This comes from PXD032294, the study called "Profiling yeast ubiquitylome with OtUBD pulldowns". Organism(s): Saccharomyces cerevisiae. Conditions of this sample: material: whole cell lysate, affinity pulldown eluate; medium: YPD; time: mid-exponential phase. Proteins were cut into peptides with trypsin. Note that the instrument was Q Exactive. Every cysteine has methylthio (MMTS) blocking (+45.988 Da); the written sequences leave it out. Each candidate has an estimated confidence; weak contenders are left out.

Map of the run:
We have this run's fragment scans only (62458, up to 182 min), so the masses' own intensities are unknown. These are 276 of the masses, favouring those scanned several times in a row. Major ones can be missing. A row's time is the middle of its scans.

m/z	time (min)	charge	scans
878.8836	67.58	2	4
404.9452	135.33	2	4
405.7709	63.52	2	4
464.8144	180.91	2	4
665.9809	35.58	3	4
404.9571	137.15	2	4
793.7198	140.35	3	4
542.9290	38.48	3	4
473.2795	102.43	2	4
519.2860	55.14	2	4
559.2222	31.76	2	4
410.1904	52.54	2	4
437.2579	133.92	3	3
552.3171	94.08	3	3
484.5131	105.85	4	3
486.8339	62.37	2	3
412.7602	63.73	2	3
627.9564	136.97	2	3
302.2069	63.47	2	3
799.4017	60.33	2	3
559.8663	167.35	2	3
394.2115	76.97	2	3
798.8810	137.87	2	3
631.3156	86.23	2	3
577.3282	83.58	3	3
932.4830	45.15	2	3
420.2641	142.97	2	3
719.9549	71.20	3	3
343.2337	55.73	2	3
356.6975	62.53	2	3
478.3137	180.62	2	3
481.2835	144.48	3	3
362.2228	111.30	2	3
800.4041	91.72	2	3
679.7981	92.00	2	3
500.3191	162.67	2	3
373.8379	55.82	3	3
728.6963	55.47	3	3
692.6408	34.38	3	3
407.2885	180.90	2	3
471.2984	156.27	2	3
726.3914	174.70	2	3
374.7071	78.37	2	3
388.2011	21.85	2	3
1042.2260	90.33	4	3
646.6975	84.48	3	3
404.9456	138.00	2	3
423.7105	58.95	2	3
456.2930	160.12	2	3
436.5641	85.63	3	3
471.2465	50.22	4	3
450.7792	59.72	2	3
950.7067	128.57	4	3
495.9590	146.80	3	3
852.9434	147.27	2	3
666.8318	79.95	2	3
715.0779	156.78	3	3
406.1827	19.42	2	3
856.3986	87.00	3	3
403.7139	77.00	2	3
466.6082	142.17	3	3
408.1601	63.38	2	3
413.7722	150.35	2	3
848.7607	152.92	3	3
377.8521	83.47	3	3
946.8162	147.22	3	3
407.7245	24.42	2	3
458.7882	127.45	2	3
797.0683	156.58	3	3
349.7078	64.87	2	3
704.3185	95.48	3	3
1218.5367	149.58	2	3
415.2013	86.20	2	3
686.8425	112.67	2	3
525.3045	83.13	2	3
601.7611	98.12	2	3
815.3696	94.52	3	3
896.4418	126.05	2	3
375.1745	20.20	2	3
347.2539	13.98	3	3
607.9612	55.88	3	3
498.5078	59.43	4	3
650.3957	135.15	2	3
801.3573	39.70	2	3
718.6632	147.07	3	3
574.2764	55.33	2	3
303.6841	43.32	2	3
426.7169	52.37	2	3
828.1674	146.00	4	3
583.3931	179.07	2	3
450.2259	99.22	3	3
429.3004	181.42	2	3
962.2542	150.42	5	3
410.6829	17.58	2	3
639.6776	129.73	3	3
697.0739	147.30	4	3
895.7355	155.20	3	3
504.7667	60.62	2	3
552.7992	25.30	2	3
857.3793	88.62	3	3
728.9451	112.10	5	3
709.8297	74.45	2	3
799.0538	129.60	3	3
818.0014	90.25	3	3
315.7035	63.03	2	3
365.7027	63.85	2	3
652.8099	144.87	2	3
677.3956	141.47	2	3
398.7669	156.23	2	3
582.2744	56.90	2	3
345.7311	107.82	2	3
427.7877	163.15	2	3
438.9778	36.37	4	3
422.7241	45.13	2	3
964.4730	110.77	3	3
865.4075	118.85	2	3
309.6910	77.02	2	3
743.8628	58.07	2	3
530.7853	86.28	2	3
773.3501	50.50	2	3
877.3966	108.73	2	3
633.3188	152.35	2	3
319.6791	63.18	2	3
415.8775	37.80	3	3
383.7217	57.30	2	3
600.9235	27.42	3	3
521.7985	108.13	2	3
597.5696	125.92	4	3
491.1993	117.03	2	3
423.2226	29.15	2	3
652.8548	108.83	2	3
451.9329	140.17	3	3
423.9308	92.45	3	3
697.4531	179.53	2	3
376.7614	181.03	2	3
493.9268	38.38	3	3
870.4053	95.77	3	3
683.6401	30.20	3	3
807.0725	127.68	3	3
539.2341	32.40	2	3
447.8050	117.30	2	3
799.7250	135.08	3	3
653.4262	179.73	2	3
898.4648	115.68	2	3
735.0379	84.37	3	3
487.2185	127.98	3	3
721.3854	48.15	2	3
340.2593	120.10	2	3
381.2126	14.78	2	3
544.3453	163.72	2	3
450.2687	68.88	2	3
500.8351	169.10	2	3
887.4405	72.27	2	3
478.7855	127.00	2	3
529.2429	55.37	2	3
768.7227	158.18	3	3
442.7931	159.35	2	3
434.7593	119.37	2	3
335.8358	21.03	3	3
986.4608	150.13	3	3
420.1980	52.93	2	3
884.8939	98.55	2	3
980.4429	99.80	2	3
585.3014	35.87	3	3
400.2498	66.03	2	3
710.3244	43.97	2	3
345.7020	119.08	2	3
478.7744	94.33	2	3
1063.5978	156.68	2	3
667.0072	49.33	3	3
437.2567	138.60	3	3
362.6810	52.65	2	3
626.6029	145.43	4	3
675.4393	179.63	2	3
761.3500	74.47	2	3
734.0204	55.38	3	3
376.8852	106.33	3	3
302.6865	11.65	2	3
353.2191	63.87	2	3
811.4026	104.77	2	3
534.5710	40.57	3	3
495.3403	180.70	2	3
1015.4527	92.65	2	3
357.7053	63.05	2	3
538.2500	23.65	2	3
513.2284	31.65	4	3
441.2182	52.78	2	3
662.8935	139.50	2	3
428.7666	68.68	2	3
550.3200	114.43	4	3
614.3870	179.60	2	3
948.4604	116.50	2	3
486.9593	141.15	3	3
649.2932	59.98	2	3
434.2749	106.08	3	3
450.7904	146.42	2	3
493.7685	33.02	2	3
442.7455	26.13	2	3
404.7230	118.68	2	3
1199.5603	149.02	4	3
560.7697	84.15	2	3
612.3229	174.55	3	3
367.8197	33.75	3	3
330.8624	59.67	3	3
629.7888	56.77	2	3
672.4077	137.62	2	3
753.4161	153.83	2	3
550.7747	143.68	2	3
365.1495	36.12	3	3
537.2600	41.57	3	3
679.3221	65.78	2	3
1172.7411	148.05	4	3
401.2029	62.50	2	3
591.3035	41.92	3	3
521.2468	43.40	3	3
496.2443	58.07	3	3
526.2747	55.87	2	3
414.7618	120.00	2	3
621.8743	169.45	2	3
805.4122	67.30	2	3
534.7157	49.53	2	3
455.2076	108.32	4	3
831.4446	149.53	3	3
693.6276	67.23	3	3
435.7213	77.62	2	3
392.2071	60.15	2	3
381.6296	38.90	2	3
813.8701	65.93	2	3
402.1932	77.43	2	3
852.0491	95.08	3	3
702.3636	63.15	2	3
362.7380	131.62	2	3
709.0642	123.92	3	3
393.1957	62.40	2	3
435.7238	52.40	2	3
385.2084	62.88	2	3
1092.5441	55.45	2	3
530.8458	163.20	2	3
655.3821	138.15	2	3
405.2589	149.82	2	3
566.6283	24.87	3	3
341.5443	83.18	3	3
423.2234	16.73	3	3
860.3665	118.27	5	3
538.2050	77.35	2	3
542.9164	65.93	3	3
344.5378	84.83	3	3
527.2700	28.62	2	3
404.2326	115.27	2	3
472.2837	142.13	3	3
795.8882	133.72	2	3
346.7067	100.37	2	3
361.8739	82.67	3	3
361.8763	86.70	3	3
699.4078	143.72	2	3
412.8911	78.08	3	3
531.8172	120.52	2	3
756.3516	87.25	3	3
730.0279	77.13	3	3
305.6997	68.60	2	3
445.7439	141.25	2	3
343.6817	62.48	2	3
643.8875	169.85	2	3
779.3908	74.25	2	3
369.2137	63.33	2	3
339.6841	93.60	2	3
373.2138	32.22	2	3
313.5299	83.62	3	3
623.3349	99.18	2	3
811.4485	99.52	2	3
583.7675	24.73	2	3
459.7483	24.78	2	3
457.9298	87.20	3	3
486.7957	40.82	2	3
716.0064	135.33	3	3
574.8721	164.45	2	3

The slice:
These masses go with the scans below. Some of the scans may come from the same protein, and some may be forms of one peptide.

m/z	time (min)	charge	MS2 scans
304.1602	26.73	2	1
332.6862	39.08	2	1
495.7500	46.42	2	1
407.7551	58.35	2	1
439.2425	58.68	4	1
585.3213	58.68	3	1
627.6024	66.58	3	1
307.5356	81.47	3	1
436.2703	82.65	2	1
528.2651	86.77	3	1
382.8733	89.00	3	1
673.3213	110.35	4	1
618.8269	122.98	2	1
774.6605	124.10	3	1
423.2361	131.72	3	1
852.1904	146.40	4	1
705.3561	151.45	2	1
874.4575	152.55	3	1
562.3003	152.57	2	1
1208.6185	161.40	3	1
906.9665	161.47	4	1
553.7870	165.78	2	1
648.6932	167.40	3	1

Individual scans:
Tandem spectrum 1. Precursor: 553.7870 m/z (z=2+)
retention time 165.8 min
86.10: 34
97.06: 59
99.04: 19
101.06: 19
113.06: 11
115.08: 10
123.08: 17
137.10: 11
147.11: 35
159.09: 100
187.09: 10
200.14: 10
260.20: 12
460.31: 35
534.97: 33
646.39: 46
Labelled peaks: 86.10: immonium L/I; 147.11: y1; 159.09: immonium W; 260.20: y2; 460.31: y4; 646.39: y5
Match: [Gln->pyro-Glu]-QYWWSLLK
ID confidence: 0.99
From: Phosphate permease PHO89 (PHO89, P38361)

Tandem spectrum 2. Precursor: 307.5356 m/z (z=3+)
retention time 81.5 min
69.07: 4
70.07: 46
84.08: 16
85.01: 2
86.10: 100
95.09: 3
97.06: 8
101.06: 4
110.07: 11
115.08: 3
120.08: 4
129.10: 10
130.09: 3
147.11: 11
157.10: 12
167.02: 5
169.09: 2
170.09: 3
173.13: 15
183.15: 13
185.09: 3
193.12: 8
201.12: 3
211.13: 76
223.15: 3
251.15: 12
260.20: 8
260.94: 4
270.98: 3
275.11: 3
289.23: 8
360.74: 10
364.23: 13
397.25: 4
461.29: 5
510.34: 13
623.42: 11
Labelled peaks: 70.07: immonium P; 84.08: immonium K-NH3; 86.10: immonium L/I; 110.07: immonium H; 129.10: y1-H2O; 130.09: y1-NH3; 147.11: y1; 157.10: internal-SP-CO; 173.13: a2; 185.09: internal-SP; 201.12: b2; 223.15: internal-LH-CO; 251.15: internal-LH; 260.20: y2; 360.74: y6++; 364.23: internal-LLH; 397.25: y3; 461.29: internal-PLLH; 510.34: y4; 623.42: y5
Match: ISPLLHIK
ID confidence: 0.99
From: Exportin-T (LOS1, P33418)

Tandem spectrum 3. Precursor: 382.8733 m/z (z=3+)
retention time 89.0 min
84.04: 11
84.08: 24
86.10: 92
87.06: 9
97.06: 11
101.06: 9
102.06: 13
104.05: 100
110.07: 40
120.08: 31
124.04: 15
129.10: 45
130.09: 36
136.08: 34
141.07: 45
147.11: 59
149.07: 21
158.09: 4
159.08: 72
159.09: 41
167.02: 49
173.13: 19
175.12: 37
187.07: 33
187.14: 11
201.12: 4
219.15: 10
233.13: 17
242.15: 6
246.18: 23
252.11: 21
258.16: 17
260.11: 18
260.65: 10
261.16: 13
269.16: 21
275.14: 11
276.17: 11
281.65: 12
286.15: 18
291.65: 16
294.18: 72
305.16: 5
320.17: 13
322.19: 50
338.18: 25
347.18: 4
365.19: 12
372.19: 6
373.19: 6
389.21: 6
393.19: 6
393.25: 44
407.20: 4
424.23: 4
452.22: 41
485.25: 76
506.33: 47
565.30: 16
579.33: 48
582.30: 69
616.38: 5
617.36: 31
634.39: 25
Labelled peaks: 86.10: immonium L/I; 87.06: immonium N; 110.07: immonium H; 120.08: immonium F; 136.08: immonium Y; 158.09: y1-NH3; 173.13: a2; 175.12: y1; 201.12: b2; 291.65: y4++; 305.16: y2-NH3; 320.17: b3-H2O; 322.19: y2; 338.18: b3; 365.19: internal-IHN; 424.23: a4; 452.22: b4; 485.25: y3; 565.30: b5; 582.30: y4
Match: SIHNLPYFR
ID confidence: 0.99
From: E3 ubiquitin-protein ligase UBR1 (UBR1, P19812)

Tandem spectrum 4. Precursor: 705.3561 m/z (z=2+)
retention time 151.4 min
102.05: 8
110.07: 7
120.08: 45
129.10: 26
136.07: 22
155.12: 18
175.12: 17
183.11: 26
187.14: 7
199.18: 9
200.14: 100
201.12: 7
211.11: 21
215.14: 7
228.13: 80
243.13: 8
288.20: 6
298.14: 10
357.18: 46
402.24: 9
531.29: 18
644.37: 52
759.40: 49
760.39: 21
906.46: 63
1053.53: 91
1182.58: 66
Labelled peaks: 102.05: immonium E; 120.08: immonium F; 175.12: y1; 200.14: a2; 211.11: b2-NH3; 215.14: internal-LE-CO; 228.13: b2; 243.13: internal-LE; 288.20: y2; 357.18: b3; 402.24: y3; 531.29: y4; 644.37: y5; 759.40: y6; 906.46: y7; 1053.53: y8; 1182.58: y9
Match: NLEFFDIENIR
ID confidence: 0.99
From: Clathrin coat assembly protein AP180A (YAP1801, P38856)

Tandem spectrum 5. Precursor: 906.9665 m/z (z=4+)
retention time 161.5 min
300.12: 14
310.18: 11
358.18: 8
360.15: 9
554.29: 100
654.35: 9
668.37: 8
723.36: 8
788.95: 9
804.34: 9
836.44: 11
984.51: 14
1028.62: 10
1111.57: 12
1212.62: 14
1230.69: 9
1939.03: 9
Labelled peaks: 300.12: internal-PDS; 310.18: y2; 360.15: internal-FPD; 554.29: y4; 654.35: b6; 836.44: b8-H2O; 1111.57: y9; 1212.62: y10
Match: LSNPELTVFPDSLEDAVDIDKITSQQTIPFYK picked at isotope +1
ID confidence: 0.60
From: E3 ubiquitin-protein ligase UBR1 (UBR1, P19812), if the peptide is right

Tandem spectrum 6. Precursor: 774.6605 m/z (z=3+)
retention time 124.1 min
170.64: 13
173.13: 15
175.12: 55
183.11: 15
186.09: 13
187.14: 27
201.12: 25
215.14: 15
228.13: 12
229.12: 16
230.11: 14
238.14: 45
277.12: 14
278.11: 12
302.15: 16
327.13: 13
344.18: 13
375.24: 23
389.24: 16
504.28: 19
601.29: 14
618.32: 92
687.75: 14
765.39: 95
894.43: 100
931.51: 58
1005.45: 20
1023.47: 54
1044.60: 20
Labelled peaks: 173.13: internal-VT-CO; 175.12: y1; 183.11: internal-VT-H2O; 201.12: internal-VT; 229.12: internal-EV; 230.11: internal-TQ; 277.12: internal-FE; 375.24: y3; 504.28: y4; 601.29: y5-NH3; 618.32: y5; 765.39: y6; 894.43: y7; 1005.45: y8-H2O; 1023.47: y8
Match: FSDDEVTQDDFEEFNETVR
ID confidence: 0.90
From: Exportin-T (LOS1, P33418)

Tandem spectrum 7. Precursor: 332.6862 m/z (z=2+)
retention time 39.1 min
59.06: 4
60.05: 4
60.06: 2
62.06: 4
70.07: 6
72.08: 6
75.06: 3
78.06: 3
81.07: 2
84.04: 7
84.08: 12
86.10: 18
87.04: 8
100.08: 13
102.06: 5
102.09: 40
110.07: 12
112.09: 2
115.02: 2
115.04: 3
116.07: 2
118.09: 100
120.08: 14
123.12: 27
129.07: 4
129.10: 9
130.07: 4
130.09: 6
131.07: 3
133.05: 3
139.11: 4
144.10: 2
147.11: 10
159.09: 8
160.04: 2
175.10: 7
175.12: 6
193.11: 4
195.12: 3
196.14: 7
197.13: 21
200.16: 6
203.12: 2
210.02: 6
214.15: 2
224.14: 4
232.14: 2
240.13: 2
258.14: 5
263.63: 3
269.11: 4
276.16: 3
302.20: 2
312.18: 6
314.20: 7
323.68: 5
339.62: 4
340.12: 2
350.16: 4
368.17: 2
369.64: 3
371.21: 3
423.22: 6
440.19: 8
Labelled peaks: none
Match: unassigned

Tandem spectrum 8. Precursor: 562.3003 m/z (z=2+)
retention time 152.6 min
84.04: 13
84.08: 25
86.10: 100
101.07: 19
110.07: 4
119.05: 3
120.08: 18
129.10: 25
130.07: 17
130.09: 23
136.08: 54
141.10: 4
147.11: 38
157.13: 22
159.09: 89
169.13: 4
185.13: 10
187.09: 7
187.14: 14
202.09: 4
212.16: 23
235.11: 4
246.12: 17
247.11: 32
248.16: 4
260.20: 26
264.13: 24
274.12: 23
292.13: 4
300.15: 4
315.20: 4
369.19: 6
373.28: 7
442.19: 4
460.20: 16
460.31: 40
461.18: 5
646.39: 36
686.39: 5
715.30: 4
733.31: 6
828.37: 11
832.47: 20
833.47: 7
Compared with scan 1, this peptide measures about 17.03 Da heavier. Shared peaks include scan 1's y1, y2, y4 and y5.
Labelled peaks: 84.04: immonium Q-NH3; 84.08: immonium K-NH3; 86.10: immonium L/I; 101.07: a1; 129.10: y1-H2O; 130.09: y1-NH3; 136.08: immonium Y; 147.11: y1; 159.09: immonium W; 260.20: y2; 264.13: a2; 274.12: b2-H2O; 292.13: b2; 373.28: y3; 460.20: b3-H2O; 460.31: y4; 461.18: b3-NH3; 646.39: y5; 733.31: b5-H2O; 832.47: y6
Match: QYWWSLLK
ID confidence: 0.99
From: Phosphate permease PHO89 (PHO89, P38361)

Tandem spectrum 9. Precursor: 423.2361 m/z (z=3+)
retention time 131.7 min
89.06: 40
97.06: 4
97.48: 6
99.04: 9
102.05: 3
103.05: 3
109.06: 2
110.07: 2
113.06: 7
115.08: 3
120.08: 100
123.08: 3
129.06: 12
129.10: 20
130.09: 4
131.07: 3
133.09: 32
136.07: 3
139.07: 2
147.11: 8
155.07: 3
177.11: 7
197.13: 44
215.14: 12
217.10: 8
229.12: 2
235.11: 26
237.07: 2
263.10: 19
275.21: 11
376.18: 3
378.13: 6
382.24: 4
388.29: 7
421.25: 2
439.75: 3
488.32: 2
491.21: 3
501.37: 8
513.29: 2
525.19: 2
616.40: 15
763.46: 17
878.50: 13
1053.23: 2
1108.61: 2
Labelled peaks: 102.05: a1; 120.08: immonium F; 129.10: y1-H2O; 130.09: y1-NH3; 147.11: y1; 215.14: a2; 229.12: internal-DL; 235.11: internal-FD-CO; 263.10: internal-FD; 275.21: y2; 376.18: internal-IFD; 378.13: internal-DFD; 382.24: y6++; 388.29: y3; 439.75: y7++; 491.21: internal-DFDL; 501.37: y4; 513.29: y8++; 525.19: internal-FDFD; 616.40: y5; 763.46: y6; 878.50: y7
Match: EIFDFDLIKK
ID confidence: 0.99
From: Phosphoglucomutase 2 (PGM2, P37012)

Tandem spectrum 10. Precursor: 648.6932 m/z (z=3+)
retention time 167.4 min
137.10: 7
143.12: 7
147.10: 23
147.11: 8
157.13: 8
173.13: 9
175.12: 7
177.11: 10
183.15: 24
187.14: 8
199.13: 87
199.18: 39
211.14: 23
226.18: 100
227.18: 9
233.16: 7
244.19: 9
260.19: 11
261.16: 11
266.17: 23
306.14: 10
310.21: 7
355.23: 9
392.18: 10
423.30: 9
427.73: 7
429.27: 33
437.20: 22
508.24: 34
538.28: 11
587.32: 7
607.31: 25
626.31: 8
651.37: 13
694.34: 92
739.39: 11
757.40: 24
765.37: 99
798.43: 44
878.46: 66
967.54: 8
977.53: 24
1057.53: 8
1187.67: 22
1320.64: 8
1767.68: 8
Labelled peaks: 175.12: y1; 183.15: internal-IP-CO; 199.18: a2; 211.14: internal-IP; 227.18: b2; 310.21: internal-PLV; 355.23: b3; 423.30: internal-IPLV; 437.20: y3; 508.24: y4; 607.31: y5; 626.31: b6-H2O; 694.34: y6; 739.39: b7-H2O; 757.40: b7; 765.37: y7; 878.46: y8; 967.54: b9; 977.53: y9; 1187.67: y11
Match: LIQSDSIPLVLASVACIR
ID confidence: 0.99
From: Vacuolar protein 8 (VAC8, P39968)

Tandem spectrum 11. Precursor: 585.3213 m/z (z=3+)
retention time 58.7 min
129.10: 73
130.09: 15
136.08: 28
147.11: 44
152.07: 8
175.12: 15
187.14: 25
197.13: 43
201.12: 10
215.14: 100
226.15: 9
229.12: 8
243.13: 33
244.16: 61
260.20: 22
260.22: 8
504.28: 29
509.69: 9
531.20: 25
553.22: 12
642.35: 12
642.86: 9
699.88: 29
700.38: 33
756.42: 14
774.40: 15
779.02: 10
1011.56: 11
Labelled peaks: 129.10: y1-H2O; 130.09: y1-NH3; 136.08: immonium Y; 147.11: y1; 201.12: internal-ID-CO; 215.14: a2; 226.15: y2-H2O; 229.12: internal-ID; 243.13: b2; 244.16: y2; 504.28: y4; 699.88: y12++; 700.38: y12++ isotope; 756.42: y13++; 1011.56: y8
Match: ELIDGSKEHLKPYPK
ID confidence: 0.90
From: Protein HOL1 (HOL1, P53389)

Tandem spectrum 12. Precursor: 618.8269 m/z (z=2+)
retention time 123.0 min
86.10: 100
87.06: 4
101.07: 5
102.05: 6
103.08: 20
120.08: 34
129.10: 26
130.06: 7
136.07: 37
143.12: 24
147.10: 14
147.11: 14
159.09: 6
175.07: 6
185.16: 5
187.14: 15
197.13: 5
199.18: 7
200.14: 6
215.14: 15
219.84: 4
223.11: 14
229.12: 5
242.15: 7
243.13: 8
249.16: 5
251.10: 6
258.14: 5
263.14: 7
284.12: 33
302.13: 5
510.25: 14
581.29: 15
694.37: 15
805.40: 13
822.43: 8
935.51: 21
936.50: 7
Labelled peaks: 86.10: immonium L/I; 101.07: immonium Q; 102.05: immonium E; 120.08: immonium F; 129.10: y1-H2O; 147.11: y1; 175.07: a2; 242.15: internal-LQ; 258.14: y2-H2O; 284.12: b3-H2O; 302.13: b3; 510.25: y4; 581.29: y5; 694.37: y6; 805.40: y7-NH3; 822.43: y7; 935.51: y8
Match: DSVLQLASFEK
ID confidence: 0.99
From: DNA-directed RNA polymerase III subunit RPC1 (RPO31, P04051)

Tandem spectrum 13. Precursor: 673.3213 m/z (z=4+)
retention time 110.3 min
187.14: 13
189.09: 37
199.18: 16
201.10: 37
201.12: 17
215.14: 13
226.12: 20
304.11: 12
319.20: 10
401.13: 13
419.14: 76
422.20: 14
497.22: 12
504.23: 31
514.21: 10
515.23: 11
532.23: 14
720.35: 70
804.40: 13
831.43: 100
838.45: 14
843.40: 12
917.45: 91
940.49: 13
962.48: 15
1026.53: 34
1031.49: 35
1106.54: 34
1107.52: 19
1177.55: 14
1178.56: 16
Labelled peaks: 187.14: internal-LT-CO; 189.09: b2; 215.14: internal-LT; 304.11: b3; 401.13: b4-H2O; 419.14: b4; 422.20: y6++; 504.23: a5; 514.21: b5-H2O; 532.23: b5; 720.35: y18+++; 804.40: y13++; 843.40: y6; 917.45: y15++; 1031.49: y17++
Match: STDDIPPMPEGHQLTIDYYEGRR
ID confidence: 0.90
From: Phosphate permease PHO89 (PHO89, P38361)

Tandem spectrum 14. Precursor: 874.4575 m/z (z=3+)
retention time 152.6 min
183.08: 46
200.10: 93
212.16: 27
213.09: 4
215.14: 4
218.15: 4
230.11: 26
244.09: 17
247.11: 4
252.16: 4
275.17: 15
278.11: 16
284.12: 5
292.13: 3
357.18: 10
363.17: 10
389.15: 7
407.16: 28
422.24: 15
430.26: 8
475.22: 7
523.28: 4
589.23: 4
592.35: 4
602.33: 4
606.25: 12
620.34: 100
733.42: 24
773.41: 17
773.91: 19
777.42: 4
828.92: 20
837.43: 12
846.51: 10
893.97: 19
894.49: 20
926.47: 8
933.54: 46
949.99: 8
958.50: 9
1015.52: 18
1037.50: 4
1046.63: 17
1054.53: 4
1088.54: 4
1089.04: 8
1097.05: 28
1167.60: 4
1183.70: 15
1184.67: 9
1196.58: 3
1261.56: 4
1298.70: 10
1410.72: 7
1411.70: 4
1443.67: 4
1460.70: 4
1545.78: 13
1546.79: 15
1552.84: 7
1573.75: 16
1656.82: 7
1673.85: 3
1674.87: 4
Labelled peaks: none
Match: no reliable match

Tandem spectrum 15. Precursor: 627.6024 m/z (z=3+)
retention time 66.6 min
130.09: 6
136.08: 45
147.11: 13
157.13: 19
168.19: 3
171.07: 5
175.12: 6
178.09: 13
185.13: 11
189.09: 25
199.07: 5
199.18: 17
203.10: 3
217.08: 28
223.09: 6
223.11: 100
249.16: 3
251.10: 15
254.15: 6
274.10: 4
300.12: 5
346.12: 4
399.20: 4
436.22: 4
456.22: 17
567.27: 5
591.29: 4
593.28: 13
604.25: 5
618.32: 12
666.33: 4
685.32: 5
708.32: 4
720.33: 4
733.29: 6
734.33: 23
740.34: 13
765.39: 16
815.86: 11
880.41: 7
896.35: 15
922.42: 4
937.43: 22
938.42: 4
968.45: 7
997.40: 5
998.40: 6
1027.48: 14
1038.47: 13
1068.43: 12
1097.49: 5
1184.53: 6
Labelled peaks: 130.09: y1-NH3; 136.08: immonium Y; 147.11: y1; 171.07: internal-TS-H2O; 189.09: internal-TS; 199.07: internal-SE-H2O; 217.08: internal-SE; 223.11: a2; 251.10: b2; 346.12: internal-SEE; 399.20: y3; 456.22: y4; 593.28: y5; 740.34: y6; 815.86: y14++; 968.45: y8; 1097.49: y9; 1184.53: y10
Match: SYSEETSEDIFHGHDK
ID confidence: 0.99
From: COPII coat assembly protein SEC16 (SEC16, P48415)

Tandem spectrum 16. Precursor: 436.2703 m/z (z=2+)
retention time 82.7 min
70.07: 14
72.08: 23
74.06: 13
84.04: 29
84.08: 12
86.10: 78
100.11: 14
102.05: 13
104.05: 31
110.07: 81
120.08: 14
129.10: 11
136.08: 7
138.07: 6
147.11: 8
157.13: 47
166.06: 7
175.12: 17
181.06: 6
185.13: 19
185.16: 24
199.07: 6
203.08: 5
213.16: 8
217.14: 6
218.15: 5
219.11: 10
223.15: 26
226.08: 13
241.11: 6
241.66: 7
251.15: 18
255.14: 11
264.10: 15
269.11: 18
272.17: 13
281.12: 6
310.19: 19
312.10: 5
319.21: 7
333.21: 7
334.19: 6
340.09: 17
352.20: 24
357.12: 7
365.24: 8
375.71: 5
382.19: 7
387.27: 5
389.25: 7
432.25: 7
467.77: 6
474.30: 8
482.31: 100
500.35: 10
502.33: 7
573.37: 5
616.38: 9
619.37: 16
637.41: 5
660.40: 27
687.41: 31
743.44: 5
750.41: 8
Labelled peaks: 74.06: immonium T; 86.10: immonium L/I; 157.13: a2; 175.12: y1; 185.13: b2; 352.20: b4-H2O; 389.25: y3; 502.33: y4; 616.38: y5; 687.41: y6
Match: AIANILTR
ID confidence: 0.80
From: Uncharacterized trans-sulfuration enzyme YHR112C (YHR112C, P38716), if the peptide is right

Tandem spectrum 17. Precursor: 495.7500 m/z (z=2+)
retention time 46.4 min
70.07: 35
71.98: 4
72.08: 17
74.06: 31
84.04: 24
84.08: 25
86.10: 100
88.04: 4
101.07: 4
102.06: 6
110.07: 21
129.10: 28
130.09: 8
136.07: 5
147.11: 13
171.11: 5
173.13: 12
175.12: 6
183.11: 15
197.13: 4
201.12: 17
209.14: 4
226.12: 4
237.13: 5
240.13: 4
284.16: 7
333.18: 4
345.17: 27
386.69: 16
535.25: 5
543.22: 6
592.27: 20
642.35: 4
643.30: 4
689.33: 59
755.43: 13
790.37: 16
Labelled peaks: 70.07: immonium P; 74.06: immonium T; 84.04: immonium E-H2O; 84.08: immonium K-NH3; 86.10: immonium L/I; 102.06: immonium E; 129.10: y1-H2O; 130.09: y1-NH3; 147.11: y1; 173.13: a2; 183.11: b2-H2O; 201.12: b2; 226.12: internal-PGA; 284.16: b3-H2O; 333.18: y3; 345.17: y7++; 386.69: y8-H2O++; 535.25: y5; 543.22: internal-PGAMGE; 592.27: y6; 689.33: y7; 790.37: y8
Match: LSTPGAMGEK
ID confidence: 0.99
From: Protein HOL1 (HOL1, P53389)

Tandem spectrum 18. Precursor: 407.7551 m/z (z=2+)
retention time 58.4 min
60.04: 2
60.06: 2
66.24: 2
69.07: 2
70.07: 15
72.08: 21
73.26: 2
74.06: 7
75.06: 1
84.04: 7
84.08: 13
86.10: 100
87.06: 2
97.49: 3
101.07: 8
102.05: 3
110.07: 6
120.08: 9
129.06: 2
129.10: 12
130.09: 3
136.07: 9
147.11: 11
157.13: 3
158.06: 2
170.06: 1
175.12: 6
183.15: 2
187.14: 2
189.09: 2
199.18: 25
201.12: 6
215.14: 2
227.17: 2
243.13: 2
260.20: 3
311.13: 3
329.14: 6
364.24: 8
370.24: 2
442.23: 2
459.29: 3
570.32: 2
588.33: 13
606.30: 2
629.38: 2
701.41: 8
Labelled peaks: 84.04: immonium E-H2O; 84.08: immonium K-NH3; 86.10: immonium L/I; 101.07: immonium Q; 102.05: immonium E; 129.10: y1-H2O; 130.09: y1-NH3; 147.11: y1; 199.18: a2; 215.14: internal-LE-CO; 227.17: b2; 243.13: internal-LE; 260.20: y2; 311.13: internal-EAQ-H2O; 329.14: internal-EAQ; 370.24: y3-H2O; 442.23: internal-LEAQ; 459.29: y4; 570.32: y5-H2O; 588.33: y5; 701.41: y6
Match: ILEAQLK
ID confidence: 0.95
From: Clathrin coat assembly protein AP180A (YAP1801, P38856)

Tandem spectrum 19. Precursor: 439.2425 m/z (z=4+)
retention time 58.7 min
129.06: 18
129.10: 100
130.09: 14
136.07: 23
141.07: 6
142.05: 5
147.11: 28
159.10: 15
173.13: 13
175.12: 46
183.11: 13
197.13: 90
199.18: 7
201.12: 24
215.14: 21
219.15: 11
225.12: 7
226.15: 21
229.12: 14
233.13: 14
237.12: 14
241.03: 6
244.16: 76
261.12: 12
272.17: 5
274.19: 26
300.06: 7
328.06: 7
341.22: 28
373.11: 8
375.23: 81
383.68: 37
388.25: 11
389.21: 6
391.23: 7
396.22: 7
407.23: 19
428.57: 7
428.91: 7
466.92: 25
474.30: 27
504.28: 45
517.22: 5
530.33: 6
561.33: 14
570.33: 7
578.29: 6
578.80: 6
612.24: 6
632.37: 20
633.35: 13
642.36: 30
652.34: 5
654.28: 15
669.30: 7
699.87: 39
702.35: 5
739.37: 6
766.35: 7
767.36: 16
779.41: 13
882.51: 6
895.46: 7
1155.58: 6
Same neutral mass as scan 11, in a different charge state and at about the same time. The peaks in common include scan 11's y1, y2, y4 and y12++.
Labelled peaks: 129.10: y1-H2O; 130.09: y1-NH3; 136.07: immonium Y; 147.11: y1; 215.14: a2; 225.12: b2-H2O; 226.15: y2-H2O; 244.16: y2; 389.21: y3-H2O; 407.23: y3; 428.57: y11+++; 428.91: y11+++ isotope; 466.92: y12+++; 504.28: y4; 561.33: y9-H2O++; 570.33: y9++; 632.37: y5; 633.35: y11-H2O++; 642.36: y11++; 699.87: y12++; 882.51: y7
Match: ELIDGSKEHLKPYPK
ID confidence: 0.99
From: Protein HOL1 (HOL1, P53389)

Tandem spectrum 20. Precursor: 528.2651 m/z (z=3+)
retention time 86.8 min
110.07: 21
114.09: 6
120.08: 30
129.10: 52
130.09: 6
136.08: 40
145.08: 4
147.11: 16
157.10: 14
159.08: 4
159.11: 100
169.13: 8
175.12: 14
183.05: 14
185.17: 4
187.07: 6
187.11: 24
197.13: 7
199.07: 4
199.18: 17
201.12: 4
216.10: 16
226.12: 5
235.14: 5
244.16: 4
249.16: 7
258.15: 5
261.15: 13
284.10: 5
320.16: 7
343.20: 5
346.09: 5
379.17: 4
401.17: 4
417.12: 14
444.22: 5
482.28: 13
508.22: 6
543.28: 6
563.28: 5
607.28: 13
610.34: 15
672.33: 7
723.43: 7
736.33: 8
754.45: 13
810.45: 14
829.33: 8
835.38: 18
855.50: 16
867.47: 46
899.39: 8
Labelled peaks: 110.07: immonium H; 159.11: a2; 175.12: y1; 187.11: b2; 258.15: b3; 346.09: internal-DDD; 401.17: internal-VADD; 417.12: internal-ADDD; 482.28: y4; 610.34: y5; 723.43: y6; 810.45: y7; 867.47: y8
Match: SVADDDLGSLQGHIR
ID confidence: 0.99
From: E3 ubiquitin-protein ligase UBR1 (UBR1, P19812)

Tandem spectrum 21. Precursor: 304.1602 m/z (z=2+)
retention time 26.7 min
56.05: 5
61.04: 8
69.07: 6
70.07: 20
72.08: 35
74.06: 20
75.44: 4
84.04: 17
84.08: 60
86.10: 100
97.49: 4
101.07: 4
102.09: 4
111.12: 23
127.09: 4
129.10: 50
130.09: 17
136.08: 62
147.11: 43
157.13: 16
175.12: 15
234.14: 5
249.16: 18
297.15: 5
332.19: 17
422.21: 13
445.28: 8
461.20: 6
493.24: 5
Labelled peaks: none
Match: no reliable match

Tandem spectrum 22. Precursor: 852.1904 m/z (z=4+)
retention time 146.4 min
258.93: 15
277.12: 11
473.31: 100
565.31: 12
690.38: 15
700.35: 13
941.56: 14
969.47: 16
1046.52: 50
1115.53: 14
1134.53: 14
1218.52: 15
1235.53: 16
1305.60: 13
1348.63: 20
Labelled peaks: 277.12: internal-FE; 473.31: y4; 941.56: y9; 1218.52: b10-NH3; 1235.53: b10; 1348.63: b11
Match: IDDDLNREYTIFEAVQAQNEVGNAIIPTKK picked at isotope +1
ID confidence: 0.55
From: Serine/threonine-protein phosphatase 4 catalytic subunit (PPH3, P32345), if the peptide is right

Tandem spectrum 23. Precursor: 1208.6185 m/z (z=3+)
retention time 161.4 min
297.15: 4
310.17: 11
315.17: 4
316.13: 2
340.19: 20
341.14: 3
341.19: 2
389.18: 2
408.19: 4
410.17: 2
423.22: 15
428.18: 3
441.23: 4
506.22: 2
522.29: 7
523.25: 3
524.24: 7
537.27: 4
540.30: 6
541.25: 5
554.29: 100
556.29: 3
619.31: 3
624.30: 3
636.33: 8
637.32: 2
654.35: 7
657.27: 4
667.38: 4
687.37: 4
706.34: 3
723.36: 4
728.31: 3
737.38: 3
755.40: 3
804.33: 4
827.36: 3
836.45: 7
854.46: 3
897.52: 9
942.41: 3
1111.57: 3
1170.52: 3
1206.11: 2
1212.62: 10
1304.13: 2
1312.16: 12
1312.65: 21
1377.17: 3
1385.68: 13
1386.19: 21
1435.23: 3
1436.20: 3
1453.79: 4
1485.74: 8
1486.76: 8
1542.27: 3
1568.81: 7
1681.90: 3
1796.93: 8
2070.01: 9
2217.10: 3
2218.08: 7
Labelled peaks: 297.15: b3-H2O; 310.17: y2; 315.17: b3; 340.19: internal-PEL; 341.14: internal-NPE; 408.19: internal-PFY; 428.18: internal-SNPE; 441.23: internal-PELT; 523.25: b5-H2O; 524.24: b5-NH3; 537.27: y4-NH3; 540.30: internal-PELTV; 541.25: b5; 554.29: y4; 556.29: y9++; 636.33: b6-H2O; 637.32: b6-NH3; 654.35: b6; 657.27: internal-PDSLED; 667.38: y5; 687.37: internal-PELTVF; 737.38: b7-H2O; 755.40: b7; 836.45: b8-H2O; 854.46: b8; 1111.57: y9; 1206.11: y21++; 1212.62: y10; 1312.16: y23++; 1312.65: y23++ isotope; 1377.17: y24-NH3++; 1385.68: y24++; 1435.23: y25++; 1453.79: y12; 1485.74: y26++; 1542.27: y27++; 1568.81: y13; 1681.90: y14; 1796.93: y15
Match: LSNPELTVFPDSLEDAVDIDKITSQQTIPFYK
ID confidence: 0.99
From: E3 ubiquitin-protein ligase UBR1 (UBR1, P19812)

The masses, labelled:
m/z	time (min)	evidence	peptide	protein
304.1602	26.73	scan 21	unknown	-
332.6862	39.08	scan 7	unknown	-
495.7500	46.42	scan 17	LSTPGAMGEK	HOL1
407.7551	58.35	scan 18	ILEAQLK	YAP1801
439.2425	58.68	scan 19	ELIDGSKEHLKPYPK	HOL1
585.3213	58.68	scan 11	ELIDGSKEHLKPYPK	HOL1
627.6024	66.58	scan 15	SYSEETSEDIFHGHDK	SEC16
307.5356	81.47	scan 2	ISPLLHIK	LOS1
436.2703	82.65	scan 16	AIANILTR (uncertain)	YHR112C, if the peptide is right
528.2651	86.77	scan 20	SVADDDLGSLQGHIR	UBR1
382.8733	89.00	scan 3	SIHNLPYFR	UBR1
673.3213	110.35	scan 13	STDDIPPMPEGHQLTIDYYEGRR	PHO89
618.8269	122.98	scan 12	DSVLQLASFEK	RPO31
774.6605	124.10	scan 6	FSDDEVTQDDFEEFNETVR	LOS1
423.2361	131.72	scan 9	EIFDFDLIKK	PGM2
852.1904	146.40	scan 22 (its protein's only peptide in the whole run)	IDDDLNREYTIFEAVQAQNEVGNAIIPTKK picked at isotope +1 (uncertain)	PPH3, if the peptide is right (rests on one peptide)
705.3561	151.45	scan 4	NLEFFDIENIR	YAP1801
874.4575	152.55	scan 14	unknown	-
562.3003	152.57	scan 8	QYWWSLLK	PHO89
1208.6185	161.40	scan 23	LSNPELTVFPDSLEDAVDIDKITSQQTIPFYK	UBR1
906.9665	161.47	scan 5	LSNPELTVFPDSLEDAVDIDKITSQQTIPFYK picked at isotope +1 (uncertain)	UBR1, if the peptide is right
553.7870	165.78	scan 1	[Gln->pyro-Glu]-QYWWSLLK	PHO89
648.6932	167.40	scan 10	LIQSDSIPLVLASVACIR	VAC8

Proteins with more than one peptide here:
- Scans 1, 8 and 13: 2 peptides of Phosphate permease PHO89 (PHO89, P38361). These scans cover residues 270-292 and 341-348 of its 574 residues.
- Scans 2 and 6: 2 peptides of Exportin-T (LOS1, P33418). These scans cover residues 430-448 and 635-642 of its 1100 residues.
- Scans 3, 20 and 23: 3 peptides of E3 ubiquitin-protein ligase UBR1 (UBR1, P19812). These scans cover residues 2-16, 21-29 and 75-106 of its 1950 residues. Scan 5 may belong here too.
- Scans 4 and 18: 2 peptides of Clathrin coat assembly protein AP180A (YAP1801, P38856). These scans cover residues 82-92 and 311-317 of its 637 residues.
- Scans 11, 17 and 19: 2 peptides of Protein HOL1 (HOL1, P53389). These scans cover residues 286-295 and 320-334 of its 586 residues.